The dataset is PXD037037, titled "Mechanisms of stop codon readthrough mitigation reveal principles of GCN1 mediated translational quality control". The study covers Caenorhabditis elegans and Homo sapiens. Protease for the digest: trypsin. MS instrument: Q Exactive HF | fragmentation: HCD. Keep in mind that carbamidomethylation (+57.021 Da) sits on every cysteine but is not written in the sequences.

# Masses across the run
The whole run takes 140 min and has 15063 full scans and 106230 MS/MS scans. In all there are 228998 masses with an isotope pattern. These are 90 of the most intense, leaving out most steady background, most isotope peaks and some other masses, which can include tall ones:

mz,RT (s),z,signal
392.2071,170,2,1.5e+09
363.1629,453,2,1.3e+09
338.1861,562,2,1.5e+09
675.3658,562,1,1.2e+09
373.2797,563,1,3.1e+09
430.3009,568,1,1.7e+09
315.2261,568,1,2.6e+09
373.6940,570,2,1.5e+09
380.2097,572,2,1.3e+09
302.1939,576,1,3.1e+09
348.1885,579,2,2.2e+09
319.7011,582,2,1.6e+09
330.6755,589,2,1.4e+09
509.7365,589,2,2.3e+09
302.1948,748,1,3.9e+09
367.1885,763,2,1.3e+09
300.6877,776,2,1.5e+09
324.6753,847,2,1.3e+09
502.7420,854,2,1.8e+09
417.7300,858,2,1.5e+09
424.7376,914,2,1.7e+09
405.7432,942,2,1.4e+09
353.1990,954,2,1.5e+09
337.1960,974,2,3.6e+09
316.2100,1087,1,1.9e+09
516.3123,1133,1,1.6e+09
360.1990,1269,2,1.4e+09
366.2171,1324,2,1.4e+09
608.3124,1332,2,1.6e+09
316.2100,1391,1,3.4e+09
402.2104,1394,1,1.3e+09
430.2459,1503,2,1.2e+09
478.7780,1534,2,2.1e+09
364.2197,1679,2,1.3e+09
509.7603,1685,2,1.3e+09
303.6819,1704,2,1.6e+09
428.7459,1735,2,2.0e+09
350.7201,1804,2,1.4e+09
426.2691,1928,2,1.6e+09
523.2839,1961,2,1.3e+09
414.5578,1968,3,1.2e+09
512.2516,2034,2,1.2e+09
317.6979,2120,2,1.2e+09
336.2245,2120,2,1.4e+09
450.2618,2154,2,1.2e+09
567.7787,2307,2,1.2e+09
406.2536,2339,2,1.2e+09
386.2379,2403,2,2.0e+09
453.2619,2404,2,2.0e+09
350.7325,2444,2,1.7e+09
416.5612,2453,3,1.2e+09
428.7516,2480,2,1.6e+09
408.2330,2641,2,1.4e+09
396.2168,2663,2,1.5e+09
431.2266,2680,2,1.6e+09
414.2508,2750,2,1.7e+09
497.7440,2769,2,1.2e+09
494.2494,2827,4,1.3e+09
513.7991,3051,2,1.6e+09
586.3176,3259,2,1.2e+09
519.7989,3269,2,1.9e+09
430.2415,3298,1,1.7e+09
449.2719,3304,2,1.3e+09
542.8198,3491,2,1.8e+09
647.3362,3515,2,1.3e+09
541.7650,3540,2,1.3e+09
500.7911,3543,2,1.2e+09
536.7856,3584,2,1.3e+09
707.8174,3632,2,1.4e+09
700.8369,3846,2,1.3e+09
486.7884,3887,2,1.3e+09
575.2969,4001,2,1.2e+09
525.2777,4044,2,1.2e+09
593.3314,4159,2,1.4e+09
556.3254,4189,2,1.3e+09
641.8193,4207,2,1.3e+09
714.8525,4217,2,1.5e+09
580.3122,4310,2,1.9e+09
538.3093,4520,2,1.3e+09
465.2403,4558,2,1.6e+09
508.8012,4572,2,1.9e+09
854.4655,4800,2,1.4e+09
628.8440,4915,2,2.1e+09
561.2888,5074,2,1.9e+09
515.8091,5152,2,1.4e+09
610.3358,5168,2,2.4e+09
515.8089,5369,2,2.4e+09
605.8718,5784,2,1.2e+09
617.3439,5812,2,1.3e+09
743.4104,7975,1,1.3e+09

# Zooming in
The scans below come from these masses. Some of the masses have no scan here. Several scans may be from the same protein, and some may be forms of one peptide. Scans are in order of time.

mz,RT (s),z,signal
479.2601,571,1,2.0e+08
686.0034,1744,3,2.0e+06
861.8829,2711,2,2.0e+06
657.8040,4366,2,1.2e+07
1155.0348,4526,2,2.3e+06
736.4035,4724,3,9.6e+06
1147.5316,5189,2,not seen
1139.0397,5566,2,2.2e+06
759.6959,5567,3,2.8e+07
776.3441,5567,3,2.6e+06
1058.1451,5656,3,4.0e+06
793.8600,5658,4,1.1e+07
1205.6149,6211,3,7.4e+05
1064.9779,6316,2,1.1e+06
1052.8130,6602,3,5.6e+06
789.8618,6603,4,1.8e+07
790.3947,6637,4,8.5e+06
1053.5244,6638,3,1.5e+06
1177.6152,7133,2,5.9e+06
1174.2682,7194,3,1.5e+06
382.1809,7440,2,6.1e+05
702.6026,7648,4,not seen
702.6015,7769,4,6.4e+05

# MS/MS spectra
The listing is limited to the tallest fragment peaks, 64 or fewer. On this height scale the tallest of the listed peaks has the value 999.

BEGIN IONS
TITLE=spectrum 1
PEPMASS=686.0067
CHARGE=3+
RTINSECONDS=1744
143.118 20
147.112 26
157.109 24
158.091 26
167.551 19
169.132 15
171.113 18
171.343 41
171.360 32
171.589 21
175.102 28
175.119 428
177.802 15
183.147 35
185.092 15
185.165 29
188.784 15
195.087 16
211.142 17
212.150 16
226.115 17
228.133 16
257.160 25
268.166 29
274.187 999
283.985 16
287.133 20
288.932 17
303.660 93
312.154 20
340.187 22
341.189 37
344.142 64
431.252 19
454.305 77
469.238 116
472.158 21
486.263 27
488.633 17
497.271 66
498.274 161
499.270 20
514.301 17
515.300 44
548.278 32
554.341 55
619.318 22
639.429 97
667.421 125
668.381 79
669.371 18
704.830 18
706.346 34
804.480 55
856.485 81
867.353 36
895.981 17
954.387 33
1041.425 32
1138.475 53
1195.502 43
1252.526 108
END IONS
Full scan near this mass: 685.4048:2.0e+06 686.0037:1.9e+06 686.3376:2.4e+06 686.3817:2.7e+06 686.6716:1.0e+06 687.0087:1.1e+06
Assigned peaks:
mz,ion
175.12,y1
667.42,b6
1252.53,y13
639.43,a6
554.34,b5
804.48,b7
1138.48,y11
1195.50,y12
867.35,y8
954.39,y9
1041.43,y10
158.09,y1-NH3
157.11,y1-H2O
431.25,b8^2
Best hit: RVLGQLHGGPSSCSATGTN[Deamidated]R
Certainty: toss-up, 40%
Other candidates: none found

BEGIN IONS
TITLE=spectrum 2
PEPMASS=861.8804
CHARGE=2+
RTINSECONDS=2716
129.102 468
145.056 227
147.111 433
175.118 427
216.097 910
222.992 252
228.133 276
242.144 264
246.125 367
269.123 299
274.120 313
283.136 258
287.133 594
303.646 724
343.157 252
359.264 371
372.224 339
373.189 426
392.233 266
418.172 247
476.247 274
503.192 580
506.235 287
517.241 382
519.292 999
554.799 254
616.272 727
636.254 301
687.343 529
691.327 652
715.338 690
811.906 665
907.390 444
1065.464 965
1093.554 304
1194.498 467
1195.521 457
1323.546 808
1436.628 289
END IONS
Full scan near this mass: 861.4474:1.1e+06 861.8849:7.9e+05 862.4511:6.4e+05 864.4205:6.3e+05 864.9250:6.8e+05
Assigned peaks:
mz,ion
1065.46,y10
216.10,b3
1323.55,y12
691.33,y6
287.13,b4
1194.50,y11
907.39,y8
175.12,y1
269.12,b4-H2O
1436.63,y13
Best hit: SAGALEEGTSEGQ[Deamidated]LCGR
Certainty: likely, 65%
Other candidates: none found

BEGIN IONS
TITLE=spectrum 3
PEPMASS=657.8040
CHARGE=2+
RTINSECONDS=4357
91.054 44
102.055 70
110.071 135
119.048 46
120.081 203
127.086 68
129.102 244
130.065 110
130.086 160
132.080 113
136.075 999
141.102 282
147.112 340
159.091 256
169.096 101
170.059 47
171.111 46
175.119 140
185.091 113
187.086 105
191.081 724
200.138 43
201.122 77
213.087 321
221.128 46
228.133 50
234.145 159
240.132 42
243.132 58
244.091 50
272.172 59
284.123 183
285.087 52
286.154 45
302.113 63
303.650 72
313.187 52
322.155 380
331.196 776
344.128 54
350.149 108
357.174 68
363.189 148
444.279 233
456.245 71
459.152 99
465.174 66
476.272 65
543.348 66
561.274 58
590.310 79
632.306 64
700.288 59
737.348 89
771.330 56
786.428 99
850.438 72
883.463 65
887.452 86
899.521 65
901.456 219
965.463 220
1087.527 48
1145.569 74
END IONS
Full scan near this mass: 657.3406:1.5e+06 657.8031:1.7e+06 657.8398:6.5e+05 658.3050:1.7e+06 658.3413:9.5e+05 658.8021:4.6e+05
Assigned peaks:
mz,ion
136.08,imm(Y)
322.16,a2
147.11,y1
159.09,imm(W)
129.10,y1-H2O
965.46,y8
901.46,y8-CH4SO
130.09,y1-NH3
363.19,y3
350.15,b2
737.35,y6
590.31,y5
850.44,y7
102.06,imm(E)
465.17,b3
476.27,y4
Best hit: YWDLM[Oxidation]NLSEK
Certainty: near certain, 98%
Other candidates: none found
Probably mixed in: APDMDQLVLPSK, 2+, precursor 657.34. Ions: b2 169.10, y2 234.15, b3 284.12, y3 331.20, y4 444.28, y5 543.35, b7 771.33, y8 899.52

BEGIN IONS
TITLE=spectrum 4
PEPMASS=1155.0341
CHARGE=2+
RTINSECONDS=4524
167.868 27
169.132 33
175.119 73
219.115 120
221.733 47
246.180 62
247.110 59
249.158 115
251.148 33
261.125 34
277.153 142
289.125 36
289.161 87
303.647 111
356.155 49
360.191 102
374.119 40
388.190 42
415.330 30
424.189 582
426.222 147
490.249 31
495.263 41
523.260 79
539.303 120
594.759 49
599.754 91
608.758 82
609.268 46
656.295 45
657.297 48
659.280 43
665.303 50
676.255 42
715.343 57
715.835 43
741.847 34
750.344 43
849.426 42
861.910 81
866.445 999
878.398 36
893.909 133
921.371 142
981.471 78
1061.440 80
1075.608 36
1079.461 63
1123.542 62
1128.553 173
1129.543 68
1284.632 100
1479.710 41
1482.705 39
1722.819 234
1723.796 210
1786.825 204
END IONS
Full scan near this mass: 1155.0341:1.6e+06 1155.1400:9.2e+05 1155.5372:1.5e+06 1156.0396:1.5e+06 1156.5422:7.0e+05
Assigned peaks:
mz,ion
866.45,y7
424.19,b3
1722.82,y16-CH4SO
1786.83,y16
426.22,y3
277.15,b2
893.91,y16^2
539.30,y4
219.12,internal M[Oxidation]V-CO
249.16,a2
360.19,b3-CH4SO
1284.63,y11
289.16,y2
861.91,y16-CH4SO^2
523.26,b4
981.47,y8
175.12,y1
247.11,internal M[Oxidation]V
356.16,internal PSGN
849.43,y7-NH3
495.26,a4
878.40,b8
261.13,internal IM[Oxidation]
251.15,internal IH
Best hit: YIM[Oxidation]VPSGNM[Oxidation]GVFDPTEIHNR
Certainty: near certain, 99%
Other candidates: none found

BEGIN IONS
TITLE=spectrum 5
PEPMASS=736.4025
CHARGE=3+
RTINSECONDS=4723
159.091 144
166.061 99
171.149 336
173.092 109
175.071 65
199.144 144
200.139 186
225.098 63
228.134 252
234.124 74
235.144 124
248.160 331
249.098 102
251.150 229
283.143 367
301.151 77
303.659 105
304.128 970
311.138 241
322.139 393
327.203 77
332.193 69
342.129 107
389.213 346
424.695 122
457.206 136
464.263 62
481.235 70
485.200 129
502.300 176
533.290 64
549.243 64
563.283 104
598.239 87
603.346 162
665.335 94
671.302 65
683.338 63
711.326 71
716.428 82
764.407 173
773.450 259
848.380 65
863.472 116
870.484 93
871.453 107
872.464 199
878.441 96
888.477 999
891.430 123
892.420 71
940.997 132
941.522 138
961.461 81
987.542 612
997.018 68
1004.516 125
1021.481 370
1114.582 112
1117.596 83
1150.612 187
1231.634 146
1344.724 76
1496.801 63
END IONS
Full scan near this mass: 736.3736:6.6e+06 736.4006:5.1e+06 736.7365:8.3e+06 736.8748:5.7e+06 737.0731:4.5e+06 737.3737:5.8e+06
Assigned peaks:
mz,ion
171.15,a2
248.16,y2
872.46,y15^2
764.41,b7
1231.63,y10
199.14,b2
159.09,imm(W)
941.00,y16^2
1004.52,y8
891.43,y7
863.47,b8
563.28,y4
665.34,b6
1117.60,y9
327.20,b3
301.15,internal SNV
1344.72,y11
533.29,b5-H2O
464.26,b4
Best hit: VVQHSNVVINLIGRDWETK
Certainty: near certain, 99%
Other candidates: none found

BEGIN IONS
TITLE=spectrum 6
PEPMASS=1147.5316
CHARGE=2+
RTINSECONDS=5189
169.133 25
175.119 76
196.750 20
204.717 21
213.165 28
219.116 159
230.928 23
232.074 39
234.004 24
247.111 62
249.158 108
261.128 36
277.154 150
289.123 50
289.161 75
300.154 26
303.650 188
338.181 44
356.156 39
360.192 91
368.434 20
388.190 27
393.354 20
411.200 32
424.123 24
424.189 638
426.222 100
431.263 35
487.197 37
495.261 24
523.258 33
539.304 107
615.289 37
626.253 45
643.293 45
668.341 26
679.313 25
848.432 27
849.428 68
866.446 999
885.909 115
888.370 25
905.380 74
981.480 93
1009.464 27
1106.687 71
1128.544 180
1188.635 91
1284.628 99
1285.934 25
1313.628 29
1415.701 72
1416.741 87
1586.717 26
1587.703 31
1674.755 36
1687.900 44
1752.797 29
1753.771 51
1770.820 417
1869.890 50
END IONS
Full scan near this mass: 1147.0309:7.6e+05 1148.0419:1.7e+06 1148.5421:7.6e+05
Assigned peaks:
mz,ion
866.45,y7
424.19,b3
1770.82,y16
1128.54,y9
219.12,internal M[Oxidation]V-CO
277.15,b2
885.91,y16^2
249.16,a2
539.30,y4
426.22,y3
1284.63,y11
981.48,y8
360.19,b3-CH4SO
175.12,y1
289.16,y2
849.43,y7-NH3
247.11,internal M[Oxidation]V
1869.89,y17
356.16,internal PSGN
487.20,internal PSGNM
261.13,internal IM[Oxidation]
523.26,b4
1752.80,y16-H2O
848.43,y7-H2O
668.34,y5
495.26,a4
Best hit: YIM[Oxidation]VPSGNMGVFDPTEIHNR as its M+1 isotope
Certainty: very likely, 90%
Other candidates: none found

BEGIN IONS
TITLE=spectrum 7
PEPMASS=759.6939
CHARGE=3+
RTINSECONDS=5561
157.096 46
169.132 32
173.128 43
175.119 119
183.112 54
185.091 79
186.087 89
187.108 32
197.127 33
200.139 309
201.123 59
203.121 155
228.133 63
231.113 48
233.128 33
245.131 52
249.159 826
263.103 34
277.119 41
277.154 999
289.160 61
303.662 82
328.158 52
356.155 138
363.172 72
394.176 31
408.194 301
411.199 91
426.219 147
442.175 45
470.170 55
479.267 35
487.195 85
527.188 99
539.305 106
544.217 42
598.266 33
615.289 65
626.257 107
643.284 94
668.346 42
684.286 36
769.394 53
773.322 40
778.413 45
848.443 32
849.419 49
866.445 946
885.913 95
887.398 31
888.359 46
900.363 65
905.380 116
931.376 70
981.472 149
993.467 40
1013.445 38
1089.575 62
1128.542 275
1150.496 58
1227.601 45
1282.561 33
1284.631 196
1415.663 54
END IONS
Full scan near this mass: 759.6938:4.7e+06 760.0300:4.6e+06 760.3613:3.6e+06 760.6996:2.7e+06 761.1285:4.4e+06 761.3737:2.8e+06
Compared with scan 4, this peptide measures about 31.99 Da lighter. The peaks in common include that scan's b2, y1, y2, y3, y4, y7, y8 and y11.
Assigned peaks:
mz,ion
277.15,b2
866.45,y7
249.16,a2
408.19,b3
1128.54,y9
1284.63,y11
203.12,internal MV-CO
981.47,y8
426.22,y3
356.16,internal PSGN
175.12,y1
539.31,y4
885.91,y16^2
487.20,internal PSGNM
185.09,internal PS
289.16,y2
1415.66,y12
769.39,y6
245.13,internal IM
849.42,y7-NH3
231.11,internal MV
157.10,internal GV
1227.60,y10
544.22,internal PSGNMG
668.35,y5
263.10,internal FD
197.13,internal VP
169.13,internal VP-CO
848.44,y7-H2O
Best hit: YIMVPSGNMGVFDPTEIHNR
Certainty: near certain, 99%
Other candidates: none found

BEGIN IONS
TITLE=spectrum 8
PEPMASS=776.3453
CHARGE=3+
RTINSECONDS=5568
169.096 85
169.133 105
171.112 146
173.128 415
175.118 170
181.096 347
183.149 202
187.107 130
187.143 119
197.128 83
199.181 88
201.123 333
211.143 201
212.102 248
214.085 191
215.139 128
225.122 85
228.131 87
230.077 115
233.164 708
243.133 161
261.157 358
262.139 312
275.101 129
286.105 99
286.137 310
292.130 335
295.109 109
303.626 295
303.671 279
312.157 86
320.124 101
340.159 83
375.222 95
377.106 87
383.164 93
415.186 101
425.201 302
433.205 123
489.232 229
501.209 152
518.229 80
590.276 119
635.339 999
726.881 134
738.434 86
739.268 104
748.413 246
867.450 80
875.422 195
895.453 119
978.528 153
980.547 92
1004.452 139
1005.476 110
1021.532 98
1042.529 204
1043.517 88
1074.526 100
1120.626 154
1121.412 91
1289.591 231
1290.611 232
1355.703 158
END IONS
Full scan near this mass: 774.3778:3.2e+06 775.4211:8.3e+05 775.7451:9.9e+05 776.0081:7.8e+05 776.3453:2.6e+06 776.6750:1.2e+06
Assigned peaks:
mz,ion
635.34,y5
292.13,b2
262.14,y2
425.20,y3
748.41,y6
489.23,internal PLYD
1042.53,y8
978.53,y8-CH4SO
275.10,b2-NH3
895.45,y7
739.27,b6
383.16,internal PNNG
1121.41,b10
Best hit: YQTDCAPNNGYFM[Oxidation]IPLYDK as its M+1 isotope
Certainty: very likely, 95%
Other candidates: none found

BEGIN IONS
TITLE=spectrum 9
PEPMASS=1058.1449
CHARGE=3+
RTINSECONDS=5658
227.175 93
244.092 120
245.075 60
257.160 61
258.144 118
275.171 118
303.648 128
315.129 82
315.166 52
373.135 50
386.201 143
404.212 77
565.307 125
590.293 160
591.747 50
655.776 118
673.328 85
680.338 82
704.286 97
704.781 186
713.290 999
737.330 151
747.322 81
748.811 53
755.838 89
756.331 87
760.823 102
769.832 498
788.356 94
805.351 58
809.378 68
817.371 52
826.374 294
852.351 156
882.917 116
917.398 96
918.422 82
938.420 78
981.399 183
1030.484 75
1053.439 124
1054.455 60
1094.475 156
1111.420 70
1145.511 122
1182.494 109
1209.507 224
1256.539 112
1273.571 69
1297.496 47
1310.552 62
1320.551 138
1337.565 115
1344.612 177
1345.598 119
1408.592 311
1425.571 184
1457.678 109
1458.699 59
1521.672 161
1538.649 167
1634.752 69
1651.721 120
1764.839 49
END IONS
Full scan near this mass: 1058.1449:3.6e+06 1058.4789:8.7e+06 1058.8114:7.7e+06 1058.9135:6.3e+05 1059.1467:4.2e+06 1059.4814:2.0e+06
Assigned peaks:
mz,ion
713.29,b12^2
769.83,b13^2
1408.59,y11
826.37,b14^2
1209.51,y9
704.78,b12-NH3^2
1425.57,b12
981.40,y7
1344.61,y11-CH4SO
1538.65,b13
1521.67,y12
590.29,y4
852.35,y6
1094.48,y8
737.33,y5
386.20,y3-H2O
1320.55,y10-NH3
565.31,b5
1053.44,b9
1145.51,y9-CH4SO
244.09,internal QD
1651.72,b14
258.14,y2-NH3
275.17,y2
655.78,b11^2
882.92,b15^2
1337.57,y10
1457.68,y12-CH4SO
1182.49,b10
760.82,b13-H2O^2
704.29,b12-H2O^2
917.40,y7-CH4SO
788.36,y6-CH4SO
227.18,internal IL
673.33,y5-CH4SO
680.34,b6
918.42,b16^2
315.13,internal AQD
938.42,b8
404.21,y3
1030.48,y8-CH4SO
1273.57,y10-CH4SO
1634.75,y13
809.38,b7
1310.55,b11
257.16,y2-H2O
245.08,internal DE
315.17,b3
817.37,b14-H2O^2
591.75,b10^2
373.14,internal DEQ
1764.84,b15
Best hit: KADLHDEEDEQDILLAQDLEDM[Oxidation]WEQK
Certainty: near certain, 99%
Other candidates: none found

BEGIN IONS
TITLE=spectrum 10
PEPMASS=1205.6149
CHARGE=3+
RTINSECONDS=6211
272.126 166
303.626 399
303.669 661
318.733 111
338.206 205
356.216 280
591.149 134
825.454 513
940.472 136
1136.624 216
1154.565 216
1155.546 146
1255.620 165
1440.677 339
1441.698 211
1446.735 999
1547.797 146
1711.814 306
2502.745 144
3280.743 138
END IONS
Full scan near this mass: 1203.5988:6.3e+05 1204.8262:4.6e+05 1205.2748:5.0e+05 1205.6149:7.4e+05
Assigned peaks: no ion series assigned
Best hit: no reliable match

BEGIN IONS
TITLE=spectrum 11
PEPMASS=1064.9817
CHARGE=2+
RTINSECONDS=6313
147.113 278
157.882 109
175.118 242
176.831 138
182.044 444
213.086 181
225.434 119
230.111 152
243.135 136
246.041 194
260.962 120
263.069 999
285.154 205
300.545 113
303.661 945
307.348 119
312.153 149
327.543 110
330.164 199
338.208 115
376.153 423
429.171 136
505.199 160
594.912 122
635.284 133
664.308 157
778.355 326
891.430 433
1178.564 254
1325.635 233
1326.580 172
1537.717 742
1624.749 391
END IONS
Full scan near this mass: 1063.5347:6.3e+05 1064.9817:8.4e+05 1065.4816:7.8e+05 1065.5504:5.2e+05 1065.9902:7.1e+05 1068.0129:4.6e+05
Assigned peaks:
mz,ion
263.07,b2
1537.72,y13
891.43,y7
376.15,b3
1624.75,y14
778.36,y6
1178.56,y10
175.12,y1
1325.64,y11
330.16,internal LES
213.09,internal PD
505.20,b4
664.31,y5
312.15,b3-CH4SO
243.14,internal LE
Best hit: DM[Oxidation]LESPDFSTVLNTCLN[Deamidated]R
Certainty: very likely, 95%
Other candidates: none found

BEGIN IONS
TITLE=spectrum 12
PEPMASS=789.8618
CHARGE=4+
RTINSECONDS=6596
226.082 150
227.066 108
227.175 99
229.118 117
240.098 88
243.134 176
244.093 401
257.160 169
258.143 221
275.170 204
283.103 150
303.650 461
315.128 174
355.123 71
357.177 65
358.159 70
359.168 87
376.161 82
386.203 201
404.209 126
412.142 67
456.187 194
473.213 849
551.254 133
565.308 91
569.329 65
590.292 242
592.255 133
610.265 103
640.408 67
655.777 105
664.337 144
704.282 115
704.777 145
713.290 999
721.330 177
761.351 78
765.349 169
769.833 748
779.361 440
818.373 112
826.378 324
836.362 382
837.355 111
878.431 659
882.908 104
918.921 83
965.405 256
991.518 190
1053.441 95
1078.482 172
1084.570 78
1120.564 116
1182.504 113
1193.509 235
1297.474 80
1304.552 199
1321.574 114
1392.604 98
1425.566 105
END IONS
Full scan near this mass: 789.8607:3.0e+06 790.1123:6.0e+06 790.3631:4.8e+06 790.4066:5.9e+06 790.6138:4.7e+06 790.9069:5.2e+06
Relative to scan 9, the neutral mass is about 15.99 Da lighter. The peaks in common include that scan's b12, b12^2, b13^2, b14^2, b15^2, y2, y3 and y4. Moved by the same mass: that scan's y5 to 721.33, y6 to 836.36, y7 to 965.41, y8 to 1078.48, y9 to 1193.51.
Assigned peaks:
mz,ion
713.29,b12^2
769.83,b13^2
244.09,internal QD
836.36,y6
826.38,b14^2
965.41,y7
590.29,y4
1193.51,y9
258.14,y2-NH3
275.17,y2
386.20,y3-H2O
1304.55,y10-NH3
721.33,y5
243.13,internal LE
315.13,internal AQD
1078.48,y8
257.16,y2-H2O
704.78,b12-NH3^2
551.25,b14^3
404.21,y3
229.12,internal DL
704.28,b12-H2O^2
1321.57,y10
1182.50,b10
1425.57,b12
655.78,b11^2
882.91,b15^2
227.18,internal IL
1392.60,y11
1053.44,b9
565.31,b5
358.16,internal DLE
357.18,internal QDI
Best hit: KADLHDEEDEQDILLAQDLEDMWEQK
Certainty: near certain, 99%
Other candidates: none found

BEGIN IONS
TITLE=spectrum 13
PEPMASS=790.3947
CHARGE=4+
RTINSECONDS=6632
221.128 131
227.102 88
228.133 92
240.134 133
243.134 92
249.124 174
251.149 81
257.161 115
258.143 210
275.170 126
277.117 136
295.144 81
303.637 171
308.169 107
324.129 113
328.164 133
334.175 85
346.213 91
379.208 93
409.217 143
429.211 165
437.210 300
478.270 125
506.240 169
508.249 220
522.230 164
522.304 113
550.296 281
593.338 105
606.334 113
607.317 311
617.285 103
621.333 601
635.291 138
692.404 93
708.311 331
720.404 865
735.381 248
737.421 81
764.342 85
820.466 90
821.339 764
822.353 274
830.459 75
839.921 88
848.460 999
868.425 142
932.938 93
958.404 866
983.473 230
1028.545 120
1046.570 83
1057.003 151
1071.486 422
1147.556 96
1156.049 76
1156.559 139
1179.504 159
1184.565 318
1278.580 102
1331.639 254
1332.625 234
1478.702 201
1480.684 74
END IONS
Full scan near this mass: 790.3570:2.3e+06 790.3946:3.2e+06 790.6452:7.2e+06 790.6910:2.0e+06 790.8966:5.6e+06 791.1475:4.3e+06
Assigned peaks:
mz,ion
848.46,b8
958.40,y8
720.40,b7
821.34,y7
621.33,b6
1071.49,y9
1184.57,y10
437.21,b4
550.30,b5
1331.64,y11
983.47,y17^2
258.14,y2-NH3
1478.70,y12
249.12,internal TF
506.24,y4
1057.00,y18^2
409.22,a4
868.43,y15^2
1156.56,y20^2+i
635.29,y5
221.13,internal TF-CO
275.17,y2
1028.55,b10-H2O
257.16,y2-H2O
522.30,a5
324.13,internal EGH
308.17,internal GHL
593.34,a6
1147.56,y20-NH3^2
692.40,a7
379.21,internal GHLA
932.94,y16^2
228.13,internal VQ
243.13,b2
346.21,y3
820.47,a8
839.92,y14^2
1046.57,b10
251.15,internal HL
295.14,internal FF
1156.05,y20^2
830.46,b8-H2O
Best hit: IEGHLAVQPTFTEGSLFFLLHGEECAQK
Certainty: near certain, 99%
Other candidates: none found

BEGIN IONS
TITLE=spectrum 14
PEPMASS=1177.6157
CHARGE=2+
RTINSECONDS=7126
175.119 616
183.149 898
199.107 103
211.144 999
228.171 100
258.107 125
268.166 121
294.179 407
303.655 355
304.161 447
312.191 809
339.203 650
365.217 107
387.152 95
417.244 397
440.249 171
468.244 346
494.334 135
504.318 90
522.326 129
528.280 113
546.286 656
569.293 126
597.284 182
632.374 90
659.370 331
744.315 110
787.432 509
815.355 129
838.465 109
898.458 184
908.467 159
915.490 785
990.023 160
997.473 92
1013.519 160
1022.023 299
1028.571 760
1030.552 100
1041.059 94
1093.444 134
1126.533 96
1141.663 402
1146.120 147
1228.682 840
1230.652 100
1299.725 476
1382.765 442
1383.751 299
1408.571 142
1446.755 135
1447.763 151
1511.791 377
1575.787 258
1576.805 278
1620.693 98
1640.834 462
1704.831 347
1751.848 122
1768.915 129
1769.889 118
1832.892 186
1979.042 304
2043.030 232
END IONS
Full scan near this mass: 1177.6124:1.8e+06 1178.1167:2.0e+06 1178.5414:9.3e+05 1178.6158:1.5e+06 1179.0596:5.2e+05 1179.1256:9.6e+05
Assigned peaks:
mz,ion
211.14,b2
183.15,a2
1228.68,y10
312.19,b3
915.49,y7
1028.57,y8
546.29,y4
339.20,internal PLQ
175.12,y1
787.43,y6
1299.73,y11
1640.83,y14-CH4SO
304.16,y2
1382.77,y12-CH4SO
294.18,b3-H2O
1141.66,y9
417.24,y3
1511.79,y13-CH4SO
1704.83,y14
468.24,internal PLQE
659.37,y5
1979.04,y17-CH4SO
1022.02,y17^2
1575.79,y13
2043.03,y17
1832.89,y15
898.46,y7-NH3
597.28,internal PLQEE
440.25,internal TPLQ
990.02,y17-CH4SO^2
1013.52,y17-NH3^2
908.47,b8
1447.76,y12+i
494.33,a5
1446.76,y12
522.33,b5
258.11,internal QE
528.28,y4-H2O
744.32,internal PLQEEM[Oxidation]
199.11,internal TP
1126.53,b10
387.15,internal QEE
632.37,b6-H2O
504.32,b5-H2O
Best hit: PLTPLQEEM[Oxidation]ASLLQQIEIER
Certainty: near certain, 99%
Other candidates: none found

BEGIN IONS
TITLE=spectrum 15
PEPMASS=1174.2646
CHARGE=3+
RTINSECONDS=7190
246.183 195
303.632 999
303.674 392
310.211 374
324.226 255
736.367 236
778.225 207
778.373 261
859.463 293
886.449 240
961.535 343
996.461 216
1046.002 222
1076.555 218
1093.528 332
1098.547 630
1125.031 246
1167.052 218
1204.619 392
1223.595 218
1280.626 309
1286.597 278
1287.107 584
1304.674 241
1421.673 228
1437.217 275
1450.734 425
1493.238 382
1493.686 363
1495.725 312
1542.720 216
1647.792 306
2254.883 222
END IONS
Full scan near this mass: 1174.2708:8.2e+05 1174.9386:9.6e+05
Assigned peaks:
mz,ion
1287.11,y22^2+i
1450.73,y12
1204.62,y10
310.21,internal PIV
961.54,y8
1280.63,b23^2
1647.79,y29^2
1286.60,y22^2
324.23,b3
1125.03,y19^2
886.45,y15^2
1076.56,y9
1542.72,y27^2
246.18,y2
Best hit: IIPIVN[Deamidated]GQIHSVCSETPSHFVQDLLTMEQVK
Certainty: likely, 75%
Other candidates: none found

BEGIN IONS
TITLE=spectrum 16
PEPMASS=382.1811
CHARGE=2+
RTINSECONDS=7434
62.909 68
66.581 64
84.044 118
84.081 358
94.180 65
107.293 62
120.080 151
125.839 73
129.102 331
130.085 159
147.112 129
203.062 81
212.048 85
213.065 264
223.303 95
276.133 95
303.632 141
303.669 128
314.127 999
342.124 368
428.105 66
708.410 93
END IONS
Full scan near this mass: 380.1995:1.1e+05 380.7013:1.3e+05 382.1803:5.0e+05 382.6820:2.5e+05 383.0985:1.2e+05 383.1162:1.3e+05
Assigned peaks:
mz,ion
84.08,imm(K-NH3)
129.10,y1-H2O
130.09,y1-NH3
147.11,y1
Best hit: KDGDNSK
Certainty: toss-up, 55%
Other candidates: none found

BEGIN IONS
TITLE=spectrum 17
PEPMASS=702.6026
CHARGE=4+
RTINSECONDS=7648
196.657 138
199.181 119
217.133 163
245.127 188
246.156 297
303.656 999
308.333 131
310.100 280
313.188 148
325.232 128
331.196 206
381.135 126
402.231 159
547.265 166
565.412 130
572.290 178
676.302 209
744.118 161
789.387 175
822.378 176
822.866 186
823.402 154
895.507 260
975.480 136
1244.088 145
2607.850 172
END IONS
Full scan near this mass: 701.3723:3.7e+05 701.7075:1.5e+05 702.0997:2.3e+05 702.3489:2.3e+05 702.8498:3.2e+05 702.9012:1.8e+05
Assigned peaks:
mz,ion
246.16,y2
676.30,y5
822.38,b14^2
789.39,y6
547.27,y4
Best hit: YDIM[Oxidation]HLRPMGDLGQLLFLEWDAR as its M+2 isotope
Certainty: long shot, 30%
Other candidates: YDIMHLRPM[Oxidation]GDLGQLLFLEWDAR as its M+2 isotope, long shot, 30%
Localization is not certain.

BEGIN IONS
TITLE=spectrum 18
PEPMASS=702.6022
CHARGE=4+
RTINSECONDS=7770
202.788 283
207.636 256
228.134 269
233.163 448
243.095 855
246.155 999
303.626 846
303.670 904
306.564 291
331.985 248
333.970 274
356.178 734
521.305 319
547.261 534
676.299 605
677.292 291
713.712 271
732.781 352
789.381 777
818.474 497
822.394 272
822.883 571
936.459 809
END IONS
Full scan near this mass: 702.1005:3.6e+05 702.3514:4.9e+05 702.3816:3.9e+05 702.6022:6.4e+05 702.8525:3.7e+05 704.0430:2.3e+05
Assigned peaks:
mz,ion
246.16,y2
936.46,y7
789.38,y6
676.30,y5
547.26,y4
822.39,b14^2
Best hit: YDIM[Oxidation]HLRPMGDLGQLLFLEWDAR as its M+2 isotope
Certainty: toss-up, 45%
Other candidates: YDIMHLRPM[Oxidation]GDLGQLLFLEWDAR as its M+2 isotope, toss-up, 40%
Localization is not certain.

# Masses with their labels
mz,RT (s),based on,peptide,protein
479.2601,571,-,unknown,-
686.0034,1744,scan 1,RVLGQLHGGPSSCSATGTN[Deamidated]R (only a guess),"Protease 1 (P15636) of Achromobacter lyticus, a contaminant, if the peptide is right"
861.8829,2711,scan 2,SAGALEEGTSEGQ[Deamidated]LCGR (uncertain),"ARMC10, if the peptide is right"
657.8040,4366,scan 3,YWDLM[Oxidation]NLSEK,GTPBP4
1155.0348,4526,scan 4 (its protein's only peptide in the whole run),YIM[Oxidation]VPSGNM[Oxidation]GVFDPTEIHNR,CNIH4 (rests on one peptide)
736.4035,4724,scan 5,VVQHSNVVINLIGRDWETK,NDUFA9
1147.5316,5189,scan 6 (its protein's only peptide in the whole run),YIM[Oxidation]VPSGNMGVFDPTEIHNR as its M+1 isotope,CNIH4 (rests on one peptide)
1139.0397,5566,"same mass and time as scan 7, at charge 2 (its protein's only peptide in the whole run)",YIMVPSGNMGVFDPTEIHNR,CNIH4 (rests on one peptide)
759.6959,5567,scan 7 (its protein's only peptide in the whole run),YIMVPSGNMGVFDPTEIHNR,CNIH4 (rests on one peptide)
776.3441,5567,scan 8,YQTDCAPNNGYFM[Oxidation]IPLYDK as its M+1 isotope,NOMO2 (or a close relative)
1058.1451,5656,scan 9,KADLHDEEDEQDILLAQDLEDM[Oxidation]WEQK,MRPL46
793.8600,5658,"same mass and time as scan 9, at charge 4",KADLHDEEDEQDILLAQDLEDM[Oxidation]WEQK,MRPL46
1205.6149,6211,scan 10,unknown,-
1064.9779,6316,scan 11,DM[Oxidation]LESPDFSTVLNTCLN[Deamidated]R,PEX3
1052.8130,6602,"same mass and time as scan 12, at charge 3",KADLHDEEDEQDILLAQDLEDMWEQK,MRPL46
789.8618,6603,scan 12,KADLHDEEDEQDILLAQDLEDMWEQK,MRPL46
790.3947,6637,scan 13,IEGHLAVQPTFTEGSLFFLLHGEECAQK,ARMC10
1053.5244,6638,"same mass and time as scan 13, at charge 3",IEGHLAVQPTFTEGSLFFLLHGEECAQK,ARMC10
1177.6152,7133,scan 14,PLTPLQEEM[Oxidation]ASLLQQIEIER,MRPL46
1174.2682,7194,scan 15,IIPIVN[Deamidated]GQIHSVCSETPSHFVQDLLTMEQVK (uncertain),"PEX3, if the peptide is right"
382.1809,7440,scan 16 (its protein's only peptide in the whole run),KDGDNSK (uncertain),"dnj-8, if the peptide is right (rests on one peptide)"
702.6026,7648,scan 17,YDIM[Oxidation]HLRPMGDLGQLLFLEWDAR as its M+2 isotope (only a guess),"NDUFA9, if the peptide is right"
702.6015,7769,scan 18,YDIM[Oxidation]HLRPMGDLGQLLFLEWDAR as its M+2 isotope (site uncertain),NDUFA9

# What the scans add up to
- Scans 5 and 18: 2 peptides of NADH dehydrogenase [ubiquinone] 1 alpha subcomplex subunit 9, mitochondrial (NDUFA9, Q16795, Homo sapiens). These scans cover residues 89-111 and 119-137 of its 377 residues. Scan 17 may belong here too.
- Scans 9, 12 and 14: 2 peptides of Large ribosomal subunit protein mL46 (MRPL46, Q9H2W6, Homo sapiens). These scans cover residues 62-81 and 102-127 of its 279 residues.